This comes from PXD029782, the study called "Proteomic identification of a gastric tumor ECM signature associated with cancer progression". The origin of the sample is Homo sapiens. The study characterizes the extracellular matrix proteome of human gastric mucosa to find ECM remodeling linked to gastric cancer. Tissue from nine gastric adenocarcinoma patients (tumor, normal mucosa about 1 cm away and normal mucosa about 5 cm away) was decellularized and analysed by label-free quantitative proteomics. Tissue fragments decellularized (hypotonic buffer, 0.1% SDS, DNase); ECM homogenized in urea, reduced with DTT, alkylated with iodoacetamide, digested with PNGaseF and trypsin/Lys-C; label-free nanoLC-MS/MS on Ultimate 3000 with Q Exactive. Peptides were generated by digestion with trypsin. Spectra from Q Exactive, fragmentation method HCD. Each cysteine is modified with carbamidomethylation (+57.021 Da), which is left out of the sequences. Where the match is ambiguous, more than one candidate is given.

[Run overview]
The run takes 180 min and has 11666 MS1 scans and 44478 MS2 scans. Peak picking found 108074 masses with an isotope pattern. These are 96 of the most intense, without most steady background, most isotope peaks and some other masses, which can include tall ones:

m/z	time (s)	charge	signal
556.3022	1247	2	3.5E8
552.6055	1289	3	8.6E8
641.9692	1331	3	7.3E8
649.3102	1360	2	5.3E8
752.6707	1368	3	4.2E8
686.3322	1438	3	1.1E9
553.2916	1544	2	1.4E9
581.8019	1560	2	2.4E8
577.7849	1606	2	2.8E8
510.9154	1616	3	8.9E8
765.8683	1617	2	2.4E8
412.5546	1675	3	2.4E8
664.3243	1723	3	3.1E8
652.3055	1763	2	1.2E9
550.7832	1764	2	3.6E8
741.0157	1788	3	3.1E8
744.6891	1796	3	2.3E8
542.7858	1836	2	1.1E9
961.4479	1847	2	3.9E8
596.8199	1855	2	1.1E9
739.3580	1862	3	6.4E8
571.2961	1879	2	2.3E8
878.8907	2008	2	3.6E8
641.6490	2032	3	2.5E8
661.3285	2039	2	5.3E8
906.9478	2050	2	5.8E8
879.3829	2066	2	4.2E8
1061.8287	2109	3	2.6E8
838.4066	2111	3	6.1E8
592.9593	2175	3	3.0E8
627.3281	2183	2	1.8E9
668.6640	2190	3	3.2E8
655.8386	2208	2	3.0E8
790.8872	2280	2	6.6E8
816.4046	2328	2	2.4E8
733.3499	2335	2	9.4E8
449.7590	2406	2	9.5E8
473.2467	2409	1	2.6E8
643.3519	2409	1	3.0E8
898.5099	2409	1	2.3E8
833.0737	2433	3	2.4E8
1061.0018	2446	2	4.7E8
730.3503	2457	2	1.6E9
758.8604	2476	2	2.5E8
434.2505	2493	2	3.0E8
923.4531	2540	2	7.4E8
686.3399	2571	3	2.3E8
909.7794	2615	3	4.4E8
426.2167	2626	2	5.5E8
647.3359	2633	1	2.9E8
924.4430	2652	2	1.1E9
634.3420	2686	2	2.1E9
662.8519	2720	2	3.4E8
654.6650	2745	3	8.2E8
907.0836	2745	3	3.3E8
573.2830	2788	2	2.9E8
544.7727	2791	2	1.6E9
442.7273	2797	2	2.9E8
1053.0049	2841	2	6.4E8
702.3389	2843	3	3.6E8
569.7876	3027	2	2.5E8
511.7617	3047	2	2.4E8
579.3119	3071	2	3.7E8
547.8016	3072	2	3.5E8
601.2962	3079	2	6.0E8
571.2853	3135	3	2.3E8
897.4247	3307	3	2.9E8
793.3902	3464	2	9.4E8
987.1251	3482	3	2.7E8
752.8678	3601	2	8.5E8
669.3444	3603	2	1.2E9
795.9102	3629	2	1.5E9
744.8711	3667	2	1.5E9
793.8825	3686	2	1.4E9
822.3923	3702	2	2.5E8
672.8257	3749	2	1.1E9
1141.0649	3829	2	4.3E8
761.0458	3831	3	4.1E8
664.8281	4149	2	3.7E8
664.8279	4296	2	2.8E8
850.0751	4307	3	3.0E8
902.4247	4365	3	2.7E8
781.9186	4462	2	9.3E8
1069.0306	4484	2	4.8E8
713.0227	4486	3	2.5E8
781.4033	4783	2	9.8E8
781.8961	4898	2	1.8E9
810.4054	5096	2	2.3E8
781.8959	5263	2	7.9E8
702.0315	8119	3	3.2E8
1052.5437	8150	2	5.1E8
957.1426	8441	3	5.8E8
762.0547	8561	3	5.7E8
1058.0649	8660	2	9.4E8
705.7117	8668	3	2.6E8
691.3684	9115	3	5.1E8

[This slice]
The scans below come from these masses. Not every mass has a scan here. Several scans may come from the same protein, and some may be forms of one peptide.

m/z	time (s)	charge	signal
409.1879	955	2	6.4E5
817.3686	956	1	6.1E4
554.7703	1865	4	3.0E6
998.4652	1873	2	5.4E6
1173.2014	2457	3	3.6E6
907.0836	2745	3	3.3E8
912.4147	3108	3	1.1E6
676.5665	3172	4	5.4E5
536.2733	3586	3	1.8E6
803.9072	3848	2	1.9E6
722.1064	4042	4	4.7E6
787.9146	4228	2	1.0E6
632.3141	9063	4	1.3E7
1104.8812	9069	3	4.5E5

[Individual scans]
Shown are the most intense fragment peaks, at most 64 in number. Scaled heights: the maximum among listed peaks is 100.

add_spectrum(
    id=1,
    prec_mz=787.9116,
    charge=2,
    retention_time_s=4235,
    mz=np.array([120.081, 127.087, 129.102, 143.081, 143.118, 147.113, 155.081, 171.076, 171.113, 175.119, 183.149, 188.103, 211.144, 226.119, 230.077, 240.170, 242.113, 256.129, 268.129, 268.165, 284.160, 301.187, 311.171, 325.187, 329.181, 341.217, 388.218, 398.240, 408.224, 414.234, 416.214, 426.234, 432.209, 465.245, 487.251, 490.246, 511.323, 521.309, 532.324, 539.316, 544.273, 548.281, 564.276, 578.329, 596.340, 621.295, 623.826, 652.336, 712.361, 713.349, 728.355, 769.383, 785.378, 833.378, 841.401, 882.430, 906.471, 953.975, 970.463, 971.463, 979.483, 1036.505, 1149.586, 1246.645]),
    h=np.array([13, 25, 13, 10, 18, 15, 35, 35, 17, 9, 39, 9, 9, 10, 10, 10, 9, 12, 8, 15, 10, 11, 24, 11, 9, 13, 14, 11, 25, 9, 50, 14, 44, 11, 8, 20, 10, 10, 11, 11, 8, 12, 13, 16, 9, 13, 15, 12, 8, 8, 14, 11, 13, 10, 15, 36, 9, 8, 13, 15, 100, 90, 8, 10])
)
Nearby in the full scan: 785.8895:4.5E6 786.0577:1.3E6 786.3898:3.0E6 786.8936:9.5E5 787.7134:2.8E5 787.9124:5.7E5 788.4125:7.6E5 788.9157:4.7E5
Leading candidate: GLTGPIGPP[Oxidation]GPAGAPGDK
Confidence: 70%
Alternative assignments: GLTGPIGPPGP[Oxidation]AGAPGDK, probability 5%
Too few site-determining ions to place the modification firmly.
Interpreted peaks (top candidate):
979.483 → y(11)
1036.505 → y(12)
416.214 → y(4)
183.149 → int. PI-CO
882.430 → y(10)
171.076 → int. P[Oxidation]G
155.081 → int. GP
127.087 → int. GP-CO
408.224 → b(5)-H2O
311.171 → b(4)-H2O
490.246 → y(11)^2
143.118 → a(2)
171.113 → b(2)
578.329 → b(7)-H2O
623.826 → y(14)^2
268.165 → int. GPI
147.113 → y(1)
426.234 → b(5)
129.102 → y(1)-H2O
256.129 → int. TGP
652.336 → y(15)^2
769.383 → y(9)
539.316 → b(6)
398.240 → a(5)
301.187 → a(4)
325.187 → int. GPIG
226.119 → int. GPA
143.081 → int. P[Oxidation]G-CO
521.309 → b(6)-H2O
511.323 → a(6)
1246.645 → y(14)
211.144 → int. PI
596.340 → b(7)
329.181 → b(4)
1149.586 → y(13)
712.361 → y(8)
544.273 → y(6)
268.129 → int. GPP[Oxidation]
487.251 → y(5)

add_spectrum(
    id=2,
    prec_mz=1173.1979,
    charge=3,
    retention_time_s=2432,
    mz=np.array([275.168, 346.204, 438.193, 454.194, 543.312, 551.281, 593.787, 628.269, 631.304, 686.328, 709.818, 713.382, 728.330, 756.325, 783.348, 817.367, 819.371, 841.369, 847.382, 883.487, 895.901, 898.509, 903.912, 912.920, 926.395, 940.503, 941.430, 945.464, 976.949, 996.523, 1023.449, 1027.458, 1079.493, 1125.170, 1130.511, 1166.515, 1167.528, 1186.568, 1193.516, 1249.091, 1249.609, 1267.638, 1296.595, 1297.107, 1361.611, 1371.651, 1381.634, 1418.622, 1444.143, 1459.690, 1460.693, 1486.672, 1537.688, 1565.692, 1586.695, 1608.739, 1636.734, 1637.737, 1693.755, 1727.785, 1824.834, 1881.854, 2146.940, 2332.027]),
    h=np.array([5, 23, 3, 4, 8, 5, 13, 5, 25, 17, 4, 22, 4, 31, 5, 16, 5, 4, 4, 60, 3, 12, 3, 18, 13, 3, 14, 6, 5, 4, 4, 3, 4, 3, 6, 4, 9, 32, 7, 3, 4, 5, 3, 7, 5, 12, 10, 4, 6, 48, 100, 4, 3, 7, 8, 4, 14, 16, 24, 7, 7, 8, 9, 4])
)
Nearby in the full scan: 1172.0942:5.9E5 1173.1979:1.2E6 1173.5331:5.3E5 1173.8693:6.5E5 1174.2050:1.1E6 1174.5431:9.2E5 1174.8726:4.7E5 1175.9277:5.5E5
Leading candidate: GAP[Oxidation]GDRGEP[Oxidation]GPP[Oxidation]GPAGFAGPP[Oxidation]GADGQP[Oxidation]GAKGEP[Oxidation]GDAGAK
Confidence: 35%
Alternative assignments: -
Interpreted peaks:
1186.568 → y(13)
756.325 → b(8)
631.304 → y(7)
1693.755 → b(19)
346.204 → y(4)
912.920 → y(20)^2
686.328 → y(15)^2
817.367 → y(9)
1637.737 → b(18) 13C
941.430 → y(21)^2
1636.734 → b(18)
926.395 → b(10)
593.787 → y(13)^2
1371.651 → y(15)
1381.634 → y(31)^2
1167.528 → prec-NH3^3
2146.940 → b(24)
1881.854 → y(21)
1586.695 → b(35)^2
1297.107 → y(29)^2 13C
1193.516 → b(13)
1565.692 → b(17)
1727.785 → y(19)
1824.834 → y(20)
945.464 → y(10)
1130.511 → y(37)^3
1444.143 → b(32)^2
783.348 → b(17)^2
976.949 → y(22)^2
1361.611 → b(15)
275.168 → y(3)
628.269 → int. P[Oxidation]GDRGE
709.818 → b(16)^2
1608.739 → a(18)
1166.515 → b(26)^2
1023.449 → b(11)
847.382 → b(19)^2
728.330 → a(8)
1418.622 → b(16)
1486.672 → y(16)
454.194 → int. PP[Oxidation]GAD
2332.027 → b(26)
1296.595 → y(29)^2
895.901 → b(20)^2
903.912 → y(20)-H2O^2

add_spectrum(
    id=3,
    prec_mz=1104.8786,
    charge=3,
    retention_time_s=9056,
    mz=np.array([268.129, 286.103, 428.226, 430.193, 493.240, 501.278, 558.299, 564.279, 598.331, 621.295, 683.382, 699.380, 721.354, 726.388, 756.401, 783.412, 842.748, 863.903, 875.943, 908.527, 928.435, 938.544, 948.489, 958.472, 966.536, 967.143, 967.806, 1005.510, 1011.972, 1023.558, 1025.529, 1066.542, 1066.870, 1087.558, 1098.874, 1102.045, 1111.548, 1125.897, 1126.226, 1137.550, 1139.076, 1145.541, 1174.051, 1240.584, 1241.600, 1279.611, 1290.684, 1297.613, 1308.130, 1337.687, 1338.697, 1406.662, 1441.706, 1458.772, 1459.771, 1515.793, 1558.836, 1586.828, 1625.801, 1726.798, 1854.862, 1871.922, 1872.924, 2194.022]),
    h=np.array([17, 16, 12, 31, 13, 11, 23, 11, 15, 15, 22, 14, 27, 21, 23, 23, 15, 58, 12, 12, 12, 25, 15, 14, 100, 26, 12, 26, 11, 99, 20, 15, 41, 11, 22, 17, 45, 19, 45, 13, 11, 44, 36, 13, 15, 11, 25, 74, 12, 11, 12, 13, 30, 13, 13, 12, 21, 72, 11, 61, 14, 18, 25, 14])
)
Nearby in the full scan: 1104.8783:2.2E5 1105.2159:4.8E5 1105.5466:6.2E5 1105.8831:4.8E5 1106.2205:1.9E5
Leading candidate: no confident match

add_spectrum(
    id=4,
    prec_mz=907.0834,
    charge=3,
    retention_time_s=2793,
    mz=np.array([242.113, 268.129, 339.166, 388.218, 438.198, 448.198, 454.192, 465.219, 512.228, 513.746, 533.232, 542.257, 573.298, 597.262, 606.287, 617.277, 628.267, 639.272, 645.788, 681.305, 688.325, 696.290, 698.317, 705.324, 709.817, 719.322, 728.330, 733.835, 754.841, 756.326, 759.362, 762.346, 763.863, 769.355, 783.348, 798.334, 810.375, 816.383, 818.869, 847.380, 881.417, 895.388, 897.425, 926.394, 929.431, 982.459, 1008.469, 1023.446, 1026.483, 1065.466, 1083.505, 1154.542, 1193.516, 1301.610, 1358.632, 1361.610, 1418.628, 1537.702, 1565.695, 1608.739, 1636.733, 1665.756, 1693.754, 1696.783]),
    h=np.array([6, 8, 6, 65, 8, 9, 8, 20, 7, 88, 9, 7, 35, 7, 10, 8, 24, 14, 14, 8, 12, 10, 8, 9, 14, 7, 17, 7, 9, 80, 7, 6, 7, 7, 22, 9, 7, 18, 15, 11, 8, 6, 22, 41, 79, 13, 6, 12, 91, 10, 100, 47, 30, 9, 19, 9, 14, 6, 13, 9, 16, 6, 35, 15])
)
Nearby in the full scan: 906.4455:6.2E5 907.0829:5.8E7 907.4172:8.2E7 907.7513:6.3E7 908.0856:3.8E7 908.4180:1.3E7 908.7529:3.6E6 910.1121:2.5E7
Leading candidate: GAP[Oxidation]GDRGEP[Oxidation]GPP[Oxidation]GPAGFAGPP[Oxidation]GADGQP[Oxidation]GAK
Confidence: 70%
Alternative assignments: -
Interpreted peaks:
1083.505 → y(12)
1026.483 → y(11)
513.746 → y(11)^2
756.326 → b(8)
929.431 → y(10)
388.218 → y(4)
1154.542 → y(13)
926.394 → b(10)
1693.754 → b(19)
573.298 → y(6)
1193.516 → b(13)
628.267 → int. P[Oxidation]GDRGE
783.348 → b(17)^2
897.425 → y(20)^2
465.219 → y(10)^2
1358.632 → y(15)
816.383 → y(9)
728.330 → a(8)
1636.733 → b(18)
1696.783 → y(19)
818.869 → b(18)^2
709.817 → b(16)^2
645.788 → b(14)^2
1418.628 → b(16)
1565.695 → b(17)
982.459 → y(22)^2
688.325 → y(7)
1023.446 → b(11)
847.380 → b(19)^2
1065.466 → b(24)-NH3^2
1361.610 → b(15)
1301.610 → y(14)
1608.739 → a(18)
681.305 → b(15)^2
438.198 → int. P[Oxidation]GPP[Oxidation]G
454.192 → int. PP[Oxidation]GAD
268.129 → int. P[Oxidation]GP
759.362 → y(8)
542.257 → y(12)^2
597.262 → b(13)^2
763.863 → y(17)^2
512.228 → b(11)^2
339.166 → int. P[Oxidation]GPA
1008.469 → y(11)-H2O
1665.756 → a(19)
1537.702 → a(17)
242.113 → b(3)

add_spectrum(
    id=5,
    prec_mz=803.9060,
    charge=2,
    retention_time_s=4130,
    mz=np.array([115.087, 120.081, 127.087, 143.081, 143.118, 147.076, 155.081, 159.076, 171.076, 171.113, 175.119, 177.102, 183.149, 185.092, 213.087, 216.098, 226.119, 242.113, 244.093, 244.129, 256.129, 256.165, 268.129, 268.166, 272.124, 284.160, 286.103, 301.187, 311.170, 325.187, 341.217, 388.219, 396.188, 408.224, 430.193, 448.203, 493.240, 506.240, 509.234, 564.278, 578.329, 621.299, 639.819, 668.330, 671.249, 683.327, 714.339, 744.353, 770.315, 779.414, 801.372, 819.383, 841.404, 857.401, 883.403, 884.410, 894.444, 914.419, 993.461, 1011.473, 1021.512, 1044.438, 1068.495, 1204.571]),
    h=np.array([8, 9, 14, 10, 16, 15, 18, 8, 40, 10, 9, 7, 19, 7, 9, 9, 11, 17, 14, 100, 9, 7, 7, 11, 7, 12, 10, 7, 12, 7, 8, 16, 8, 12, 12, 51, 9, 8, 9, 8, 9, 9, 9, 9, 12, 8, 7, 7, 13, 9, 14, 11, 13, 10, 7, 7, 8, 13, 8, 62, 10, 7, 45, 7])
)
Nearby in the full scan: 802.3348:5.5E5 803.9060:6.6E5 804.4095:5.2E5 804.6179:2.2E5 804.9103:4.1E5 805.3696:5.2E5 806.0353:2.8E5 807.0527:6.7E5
Leading candidate: GLTGPIGPP[Oxidation]GP[Oxidation]AGAP[Oxidation]GDK
Confidence: 25%
Alternative assignments: -
Interpreted peaks:
244.129 → y(2)-H2O
1011.473 → y(11)
1068.495 → y(12)
242.113 → int. GP[Oxidation]A
143.118 → a(2)
801.372 → y(9)
914.419 → y(10)
311.170 → b(4)-H2O
408.224 → b(5)-H2O
268.166 → int. GPI
286.103 → int. P[Oxidation]GD
171.113 → b(2)
256.129 → int. TGP
668.330 → y(15)^2
509.234 → int. PP[Oxidation]GP[Oxidation]AG
578.329 → b(7)-H2O
639.819 → y(14)^2
993.461 → y(11)-H2O
506.240 → y(11)^2
268.129 → int. GPP[Oxidation]
325.187 → int. GPIG
744.353 → y(8)

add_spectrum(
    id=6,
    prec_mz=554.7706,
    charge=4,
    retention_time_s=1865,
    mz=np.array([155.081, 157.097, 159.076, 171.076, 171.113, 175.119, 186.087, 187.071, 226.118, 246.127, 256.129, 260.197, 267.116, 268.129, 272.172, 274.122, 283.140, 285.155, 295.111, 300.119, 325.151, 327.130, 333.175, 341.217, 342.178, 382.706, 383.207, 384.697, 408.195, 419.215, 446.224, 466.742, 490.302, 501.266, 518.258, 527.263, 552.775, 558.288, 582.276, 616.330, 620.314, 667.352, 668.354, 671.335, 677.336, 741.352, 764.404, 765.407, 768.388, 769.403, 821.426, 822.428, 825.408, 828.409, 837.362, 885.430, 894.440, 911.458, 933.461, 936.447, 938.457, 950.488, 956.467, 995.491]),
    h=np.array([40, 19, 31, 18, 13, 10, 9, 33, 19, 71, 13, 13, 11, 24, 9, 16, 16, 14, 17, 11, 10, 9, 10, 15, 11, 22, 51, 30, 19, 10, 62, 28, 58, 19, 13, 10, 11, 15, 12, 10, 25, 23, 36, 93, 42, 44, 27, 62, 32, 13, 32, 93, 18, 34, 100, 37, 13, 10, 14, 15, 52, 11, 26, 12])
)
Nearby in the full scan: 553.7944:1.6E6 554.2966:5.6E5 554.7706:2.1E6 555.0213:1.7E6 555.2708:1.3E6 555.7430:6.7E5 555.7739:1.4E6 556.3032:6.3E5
Leading candidate: GETGPAGRP[Oxidation]GEVGPP[Oxidation]GPP[Oxidation]GPAGEK
Confidence: 30%
Alternative assignments: -
Interpreted peaks:
671.335 → y(7)
938.457 → y(10)
677.336 → y(22)^3
187.071 → b(2)
768.388 → y(8)
159.076 → a(2)
384.697 → y(8)^2
956.467 → y(21)-NH3^2
268.129 → int. GPP[Oxidation]
501.266 → y(5)
226.118 → int. GPA
825.408 → y(9)
283.140 → int. GPAG
558.288 → y(6)
518.258 → y(11)^2
256.129 → int. TGP
582.276 → b(13)-H2O^2
300.119 → int. P[Oxidation]GE
333.175 → y(3)
325.151 → int. GPP[Oxidation]G
327.130 → b(4)-H2O

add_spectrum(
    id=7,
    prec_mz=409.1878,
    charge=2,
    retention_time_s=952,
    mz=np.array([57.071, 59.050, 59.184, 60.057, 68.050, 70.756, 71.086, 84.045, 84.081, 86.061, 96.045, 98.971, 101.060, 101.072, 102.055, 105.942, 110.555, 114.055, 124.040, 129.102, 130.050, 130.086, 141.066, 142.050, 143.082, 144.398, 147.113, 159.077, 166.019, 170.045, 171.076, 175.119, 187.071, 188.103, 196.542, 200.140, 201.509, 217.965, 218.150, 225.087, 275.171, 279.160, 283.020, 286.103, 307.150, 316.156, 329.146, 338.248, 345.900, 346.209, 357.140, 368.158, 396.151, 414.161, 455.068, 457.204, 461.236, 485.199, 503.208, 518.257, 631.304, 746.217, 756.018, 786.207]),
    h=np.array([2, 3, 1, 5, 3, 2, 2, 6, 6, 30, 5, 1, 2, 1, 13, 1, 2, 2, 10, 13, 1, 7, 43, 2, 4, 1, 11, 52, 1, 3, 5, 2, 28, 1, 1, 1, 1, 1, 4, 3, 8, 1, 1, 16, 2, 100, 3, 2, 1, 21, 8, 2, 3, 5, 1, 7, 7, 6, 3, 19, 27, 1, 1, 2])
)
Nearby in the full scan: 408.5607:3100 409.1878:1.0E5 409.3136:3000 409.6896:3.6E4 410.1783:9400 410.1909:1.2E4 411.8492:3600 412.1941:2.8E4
Leading candidate: GEP[Oxidation]GDAGAK
Confidence: 90%
Alternative assignments: -
Interpreted peaks:
316.156 → y(7)^2
159.077 → a(2)
187.071 → b(2)
631.304 → y(7)
346.209 → y(4)
518.257 → y(6)
286.103 → int. P[Oxidation]GD
129.102 → y(1)-H2O
102.055 → Imm-E
147.113 → y(1)
275.171 → y(3)
357.140 → b(4)
461.236 → y(5)
130.086 → y(1)-NH3
84.081 → Imm-K-NH3
84.045 → Imm-E-H2O
485.199 → int. P[Oxidation]GDAGA
171.076 → int. P[Oxidation]G
414.161 → int. P[Oxidation]GDAG
143.082 → int. P[Oxidation]G-CO
218.150 → y(2)
329.146 → a(4)
307.150 → y(7)-H2O^2
200.140 → y(2)-H2O

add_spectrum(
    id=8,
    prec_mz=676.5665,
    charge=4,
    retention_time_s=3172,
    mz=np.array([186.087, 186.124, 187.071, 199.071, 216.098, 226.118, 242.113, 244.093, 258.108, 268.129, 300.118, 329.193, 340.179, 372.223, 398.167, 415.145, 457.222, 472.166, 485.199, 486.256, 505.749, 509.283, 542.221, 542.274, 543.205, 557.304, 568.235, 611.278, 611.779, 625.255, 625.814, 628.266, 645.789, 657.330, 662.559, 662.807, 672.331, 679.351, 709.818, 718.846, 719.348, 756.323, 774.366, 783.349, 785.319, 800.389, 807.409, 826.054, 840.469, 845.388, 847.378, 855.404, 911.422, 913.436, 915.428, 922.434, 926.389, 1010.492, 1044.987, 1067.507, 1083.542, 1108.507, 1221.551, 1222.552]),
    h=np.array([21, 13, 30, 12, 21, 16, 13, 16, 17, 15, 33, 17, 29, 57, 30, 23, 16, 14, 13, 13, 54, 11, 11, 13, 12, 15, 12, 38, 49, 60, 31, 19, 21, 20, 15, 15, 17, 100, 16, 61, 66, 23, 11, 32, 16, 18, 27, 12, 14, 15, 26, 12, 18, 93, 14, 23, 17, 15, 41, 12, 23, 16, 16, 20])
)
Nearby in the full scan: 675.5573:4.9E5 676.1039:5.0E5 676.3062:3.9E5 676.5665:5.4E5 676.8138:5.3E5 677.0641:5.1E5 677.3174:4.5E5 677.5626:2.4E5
Leading candidate: GAP[Oxidation]GDRGEP[Oxidation]GPP[Oxidation]GPAGFAGPP[Oxidation]GADGQPGAK
Confidence: 35%
Alternative assignments: -
Interpreted peaks:
913.436 → y(10)
372.223 → y(4)
505.749 → y(11)^2
300.118 → int. GEP[Oxidation]
783.349 → b(17)^2
398.167 → int. DGQP
847.378 → b(19)^2
756.323 → b(8)
645.789 → b(14)^2
1222.552 → y(27)-H2O^2
628.266 → int. P[Oxidation]GDRGE
800.389 → y(9)
926.389 → b(10)
672.331 → y(7)
226.118 → int. GPA
244.093 → int. GAD
457.222 → y(10)^2
709.818 → b(16)^2
268.129 → int. P[Oxidation]GP
1010.492 → y(11)
557.304 → y(6)
242.113 → b(3)
1067.507 → y(12)
542.221 → int. P[Oxidation]GADGQ

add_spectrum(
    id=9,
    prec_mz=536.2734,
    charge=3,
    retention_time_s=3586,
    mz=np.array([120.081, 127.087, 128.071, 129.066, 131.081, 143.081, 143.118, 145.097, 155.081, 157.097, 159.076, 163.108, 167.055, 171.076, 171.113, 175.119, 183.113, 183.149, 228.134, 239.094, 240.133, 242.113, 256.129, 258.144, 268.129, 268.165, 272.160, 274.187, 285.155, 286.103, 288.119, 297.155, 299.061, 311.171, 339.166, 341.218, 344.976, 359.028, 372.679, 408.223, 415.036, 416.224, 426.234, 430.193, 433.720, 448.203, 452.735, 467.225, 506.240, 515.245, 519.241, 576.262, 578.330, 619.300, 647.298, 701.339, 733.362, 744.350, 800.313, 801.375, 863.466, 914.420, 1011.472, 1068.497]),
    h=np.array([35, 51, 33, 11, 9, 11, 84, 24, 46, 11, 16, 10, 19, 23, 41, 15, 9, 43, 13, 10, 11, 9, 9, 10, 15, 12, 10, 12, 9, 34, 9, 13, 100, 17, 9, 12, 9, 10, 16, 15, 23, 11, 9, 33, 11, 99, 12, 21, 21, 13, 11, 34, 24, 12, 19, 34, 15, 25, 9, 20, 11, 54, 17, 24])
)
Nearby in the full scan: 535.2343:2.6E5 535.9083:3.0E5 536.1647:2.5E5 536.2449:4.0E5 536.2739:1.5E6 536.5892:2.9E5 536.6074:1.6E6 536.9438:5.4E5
Leading candidate: unidentified

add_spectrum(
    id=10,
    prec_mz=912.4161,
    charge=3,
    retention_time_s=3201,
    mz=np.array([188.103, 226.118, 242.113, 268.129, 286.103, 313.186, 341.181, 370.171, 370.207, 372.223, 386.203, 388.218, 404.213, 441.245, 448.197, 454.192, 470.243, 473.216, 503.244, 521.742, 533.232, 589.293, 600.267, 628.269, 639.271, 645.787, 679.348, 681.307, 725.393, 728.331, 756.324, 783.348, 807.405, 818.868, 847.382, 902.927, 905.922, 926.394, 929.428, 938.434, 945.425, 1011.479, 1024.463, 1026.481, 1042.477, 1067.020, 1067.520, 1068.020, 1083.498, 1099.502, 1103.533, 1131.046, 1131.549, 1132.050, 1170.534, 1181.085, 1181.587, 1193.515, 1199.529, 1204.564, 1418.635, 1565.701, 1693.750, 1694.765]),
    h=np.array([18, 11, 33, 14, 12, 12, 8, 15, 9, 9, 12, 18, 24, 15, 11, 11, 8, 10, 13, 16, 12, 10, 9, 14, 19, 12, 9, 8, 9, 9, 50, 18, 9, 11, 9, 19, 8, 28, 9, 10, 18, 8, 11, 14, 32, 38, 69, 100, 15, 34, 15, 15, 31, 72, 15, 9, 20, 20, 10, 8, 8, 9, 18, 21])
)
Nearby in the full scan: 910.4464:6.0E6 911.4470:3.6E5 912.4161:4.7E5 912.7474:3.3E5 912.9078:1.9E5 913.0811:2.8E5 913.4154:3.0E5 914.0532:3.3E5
Leading candidate: GAP[Oxidation]GDRGEP[Oxidation]GPP[Oxidation]GPAGFAGP[Oxidation]P[Oxidation]GADGQP[Oxidation]GAK
Confidence: 30%
Alternative assignments: -
Interpreted peaks:
756.324 → b(8)
1099.502 → y(12)
242.113 → b(3)
1042.477 → y(11)
926.394 → b(10)
1694.765 → y(19)-H2O
1193.515 → b(13)
783.348 → b(17)^2
1693.750 → b(19)
388.218 → y(4)
521.742 → y(11)^2
370.171 → int. QP[Oxidation]GA
1170.534 → y(13)
268.129 → int. P[Oxidation]GP
628.269 → int. P[Oxidation]GDRGE
286.103 → int. P[Oxidation]GD
645.787 → b(14)^2
1024.463 → b(23)^2
226.118 → int. GPA
818.868 → b(18)^2
370.207 → y(4)-H2O
1565.701 → b(17)
847.382 → b(19)^2
728.331 → a(8)
929.428 → y(10)
1418.635 → b(16)
681.307 → b(15)^2

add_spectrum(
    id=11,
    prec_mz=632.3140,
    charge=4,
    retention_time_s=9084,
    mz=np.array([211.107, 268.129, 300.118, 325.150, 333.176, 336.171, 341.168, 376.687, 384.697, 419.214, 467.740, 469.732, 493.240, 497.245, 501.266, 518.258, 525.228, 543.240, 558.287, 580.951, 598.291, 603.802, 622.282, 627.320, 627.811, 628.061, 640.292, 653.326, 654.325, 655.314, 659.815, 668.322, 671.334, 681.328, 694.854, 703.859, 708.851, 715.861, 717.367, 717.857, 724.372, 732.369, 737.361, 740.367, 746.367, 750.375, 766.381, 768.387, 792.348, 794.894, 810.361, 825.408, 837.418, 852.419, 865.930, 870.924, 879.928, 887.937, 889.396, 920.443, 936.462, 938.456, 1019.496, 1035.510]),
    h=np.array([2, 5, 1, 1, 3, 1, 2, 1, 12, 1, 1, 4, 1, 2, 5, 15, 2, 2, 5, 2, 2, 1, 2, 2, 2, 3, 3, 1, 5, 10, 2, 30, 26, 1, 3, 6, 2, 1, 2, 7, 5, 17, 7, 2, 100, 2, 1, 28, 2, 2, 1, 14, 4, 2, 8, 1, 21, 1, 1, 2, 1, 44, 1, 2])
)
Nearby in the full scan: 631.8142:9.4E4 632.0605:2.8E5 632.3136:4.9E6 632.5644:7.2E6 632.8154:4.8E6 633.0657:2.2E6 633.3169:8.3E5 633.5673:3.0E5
Leading candidate: GPRGETGPAGRP[Oxidation]GEVGPP[Oxidation]GPP[Oxidation]GPAGEK
Confidence: 70%
Alternative assignments: -
Interpreted peaks:
746.367 → b(16)^2
938.456 → y(10)
668.322 → b(14)^2
768.387 → y(8)
671.334 → y(7)
879.928 → b(19)^2
518.258 → y(11)^2
825.408 → y(9)
384.697 → y(8)^2
655.314 → b(7)
737.361 → b(16)-H2O^2
717.857 → b(15)^2
501.266 → y(5)
558.287 → y(6)
268.129 → int. GPP[Oxidation]
469.732 → y(10)^2
333.176 → y(3)
628.061 → prec-NH3^4
497.245 → b(5)
525.228 → int. P[Oxidation]GPAGE
211.107 → int. PP[Oxidation]
1035.510 → y(11)
750.375 → y(8)-H2O
794.894 → b(17)^2
920.443 → y(10)-H2O
852.419 → y(18)^2
627.811 → prec-H2O^4
708.851 → b(15)-H2O^2
598.291 → b(6)
659.815 → b(14)-NH3^2
627.320 → a(7)
1019.496 → b(11)-NH3
653.326 → y(7)-H2O
325.150 → int. GPP[Oxidation]G
936.462 → y(20)^2
336.171 → y(7)^2
887.937 → y(19)^2
376.687 → b(8)^2
493.240 → int. PP[Oxidation]GPAG
300.118 → int. P[Oxidation]GE
603.802 → b(13)^2
870.924 → b(19)-H2O^2

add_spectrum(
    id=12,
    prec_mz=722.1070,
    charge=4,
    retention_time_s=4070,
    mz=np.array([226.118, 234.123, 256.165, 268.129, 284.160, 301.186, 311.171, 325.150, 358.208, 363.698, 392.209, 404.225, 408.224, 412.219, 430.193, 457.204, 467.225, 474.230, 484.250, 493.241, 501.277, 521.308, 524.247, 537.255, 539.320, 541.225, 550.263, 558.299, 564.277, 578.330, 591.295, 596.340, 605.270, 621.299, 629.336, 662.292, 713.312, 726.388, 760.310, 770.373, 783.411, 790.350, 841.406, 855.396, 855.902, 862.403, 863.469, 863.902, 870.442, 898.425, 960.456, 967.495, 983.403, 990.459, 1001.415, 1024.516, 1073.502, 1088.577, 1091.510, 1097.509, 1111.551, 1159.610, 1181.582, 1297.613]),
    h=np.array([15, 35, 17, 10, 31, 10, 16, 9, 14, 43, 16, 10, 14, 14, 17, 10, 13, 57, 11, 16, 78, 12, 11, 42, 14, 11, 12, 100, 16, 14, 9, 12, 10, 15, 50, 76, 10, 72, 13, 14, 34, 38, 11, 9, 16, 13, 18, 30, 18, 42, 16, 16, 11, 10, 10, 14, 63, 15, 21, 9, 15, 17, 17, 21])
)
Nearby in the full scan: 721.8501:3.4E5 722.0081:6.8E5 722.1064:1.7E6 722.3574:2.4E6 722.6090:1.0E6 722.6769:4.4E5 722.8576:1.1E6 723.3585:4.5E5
Leading candidate: not identified

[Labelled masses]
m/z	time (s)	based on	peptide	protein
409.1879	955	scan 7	GEP[Oxidation]GDAGAK	COL1A1
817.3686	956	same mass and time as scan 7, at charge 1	GEP[Oxidation]GDAGAK	COL1A1
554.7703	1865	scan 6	GETGPAGRP[Oxidation]GEVGPP[Oxidation]GPP[Oxidation]GPAGEK (only a guess)	COL1A1, if the peptide is right
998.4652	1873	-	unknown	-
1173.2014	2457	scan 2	GAP[Oxidation]GDRGEP[Oxidation]GPP[Oxidation]GPAGFAGPP[Oxidation]GADGQP[Oxidation]GAKGEP[Oxidation]GDAGAK (only a guess)	COL1A1, if the peptide is right
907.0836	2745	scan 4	GAP[Oxidation]GDRGEP[Oxidation]GPP[Oxidation]GPAGFAGPP[Oxidation]GADGQP[Oxidation]GAK (uncertain)	COL1A1, if the peptide is right
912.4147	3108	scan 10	GAP[Oxidation]GDRGEP[Oxidation]GPP[Oxidation]GPAGFAGP[Oxidation]P[Oxidation]GADGQP[Oxidation]GAK (only a guess)	COL1A1, if the peptide is right
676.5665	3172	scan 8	GAP[Oxidation]GDRGEP[Oxidation]GPP[Oxidation]GPAGFAGPP[Oxidation]GADGQPGAK (only a guess)	COL1A1, if the peptide is right
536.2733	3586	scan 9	unknown	-
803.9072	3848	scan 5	GLTGPIGPP[Oxidation]GP[Oxidation]AGAP[Oxidation]GDK (only a guess)	COL1A1, if the peptide is right
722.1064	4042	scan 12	unknown	-
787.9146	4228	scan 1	GLTGPIGPP[Oxidation]GPAGAPGDK (uncertain)	COL1A1, if the peptide is right
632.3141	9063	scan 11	GPRGETGPAGRP[Oxidation]GEVGPP[Oxidation]GPP[Oxidation]GPAGEK (uncertain)	COL1A1, if the peptide is right
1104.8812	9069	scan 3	unknown	-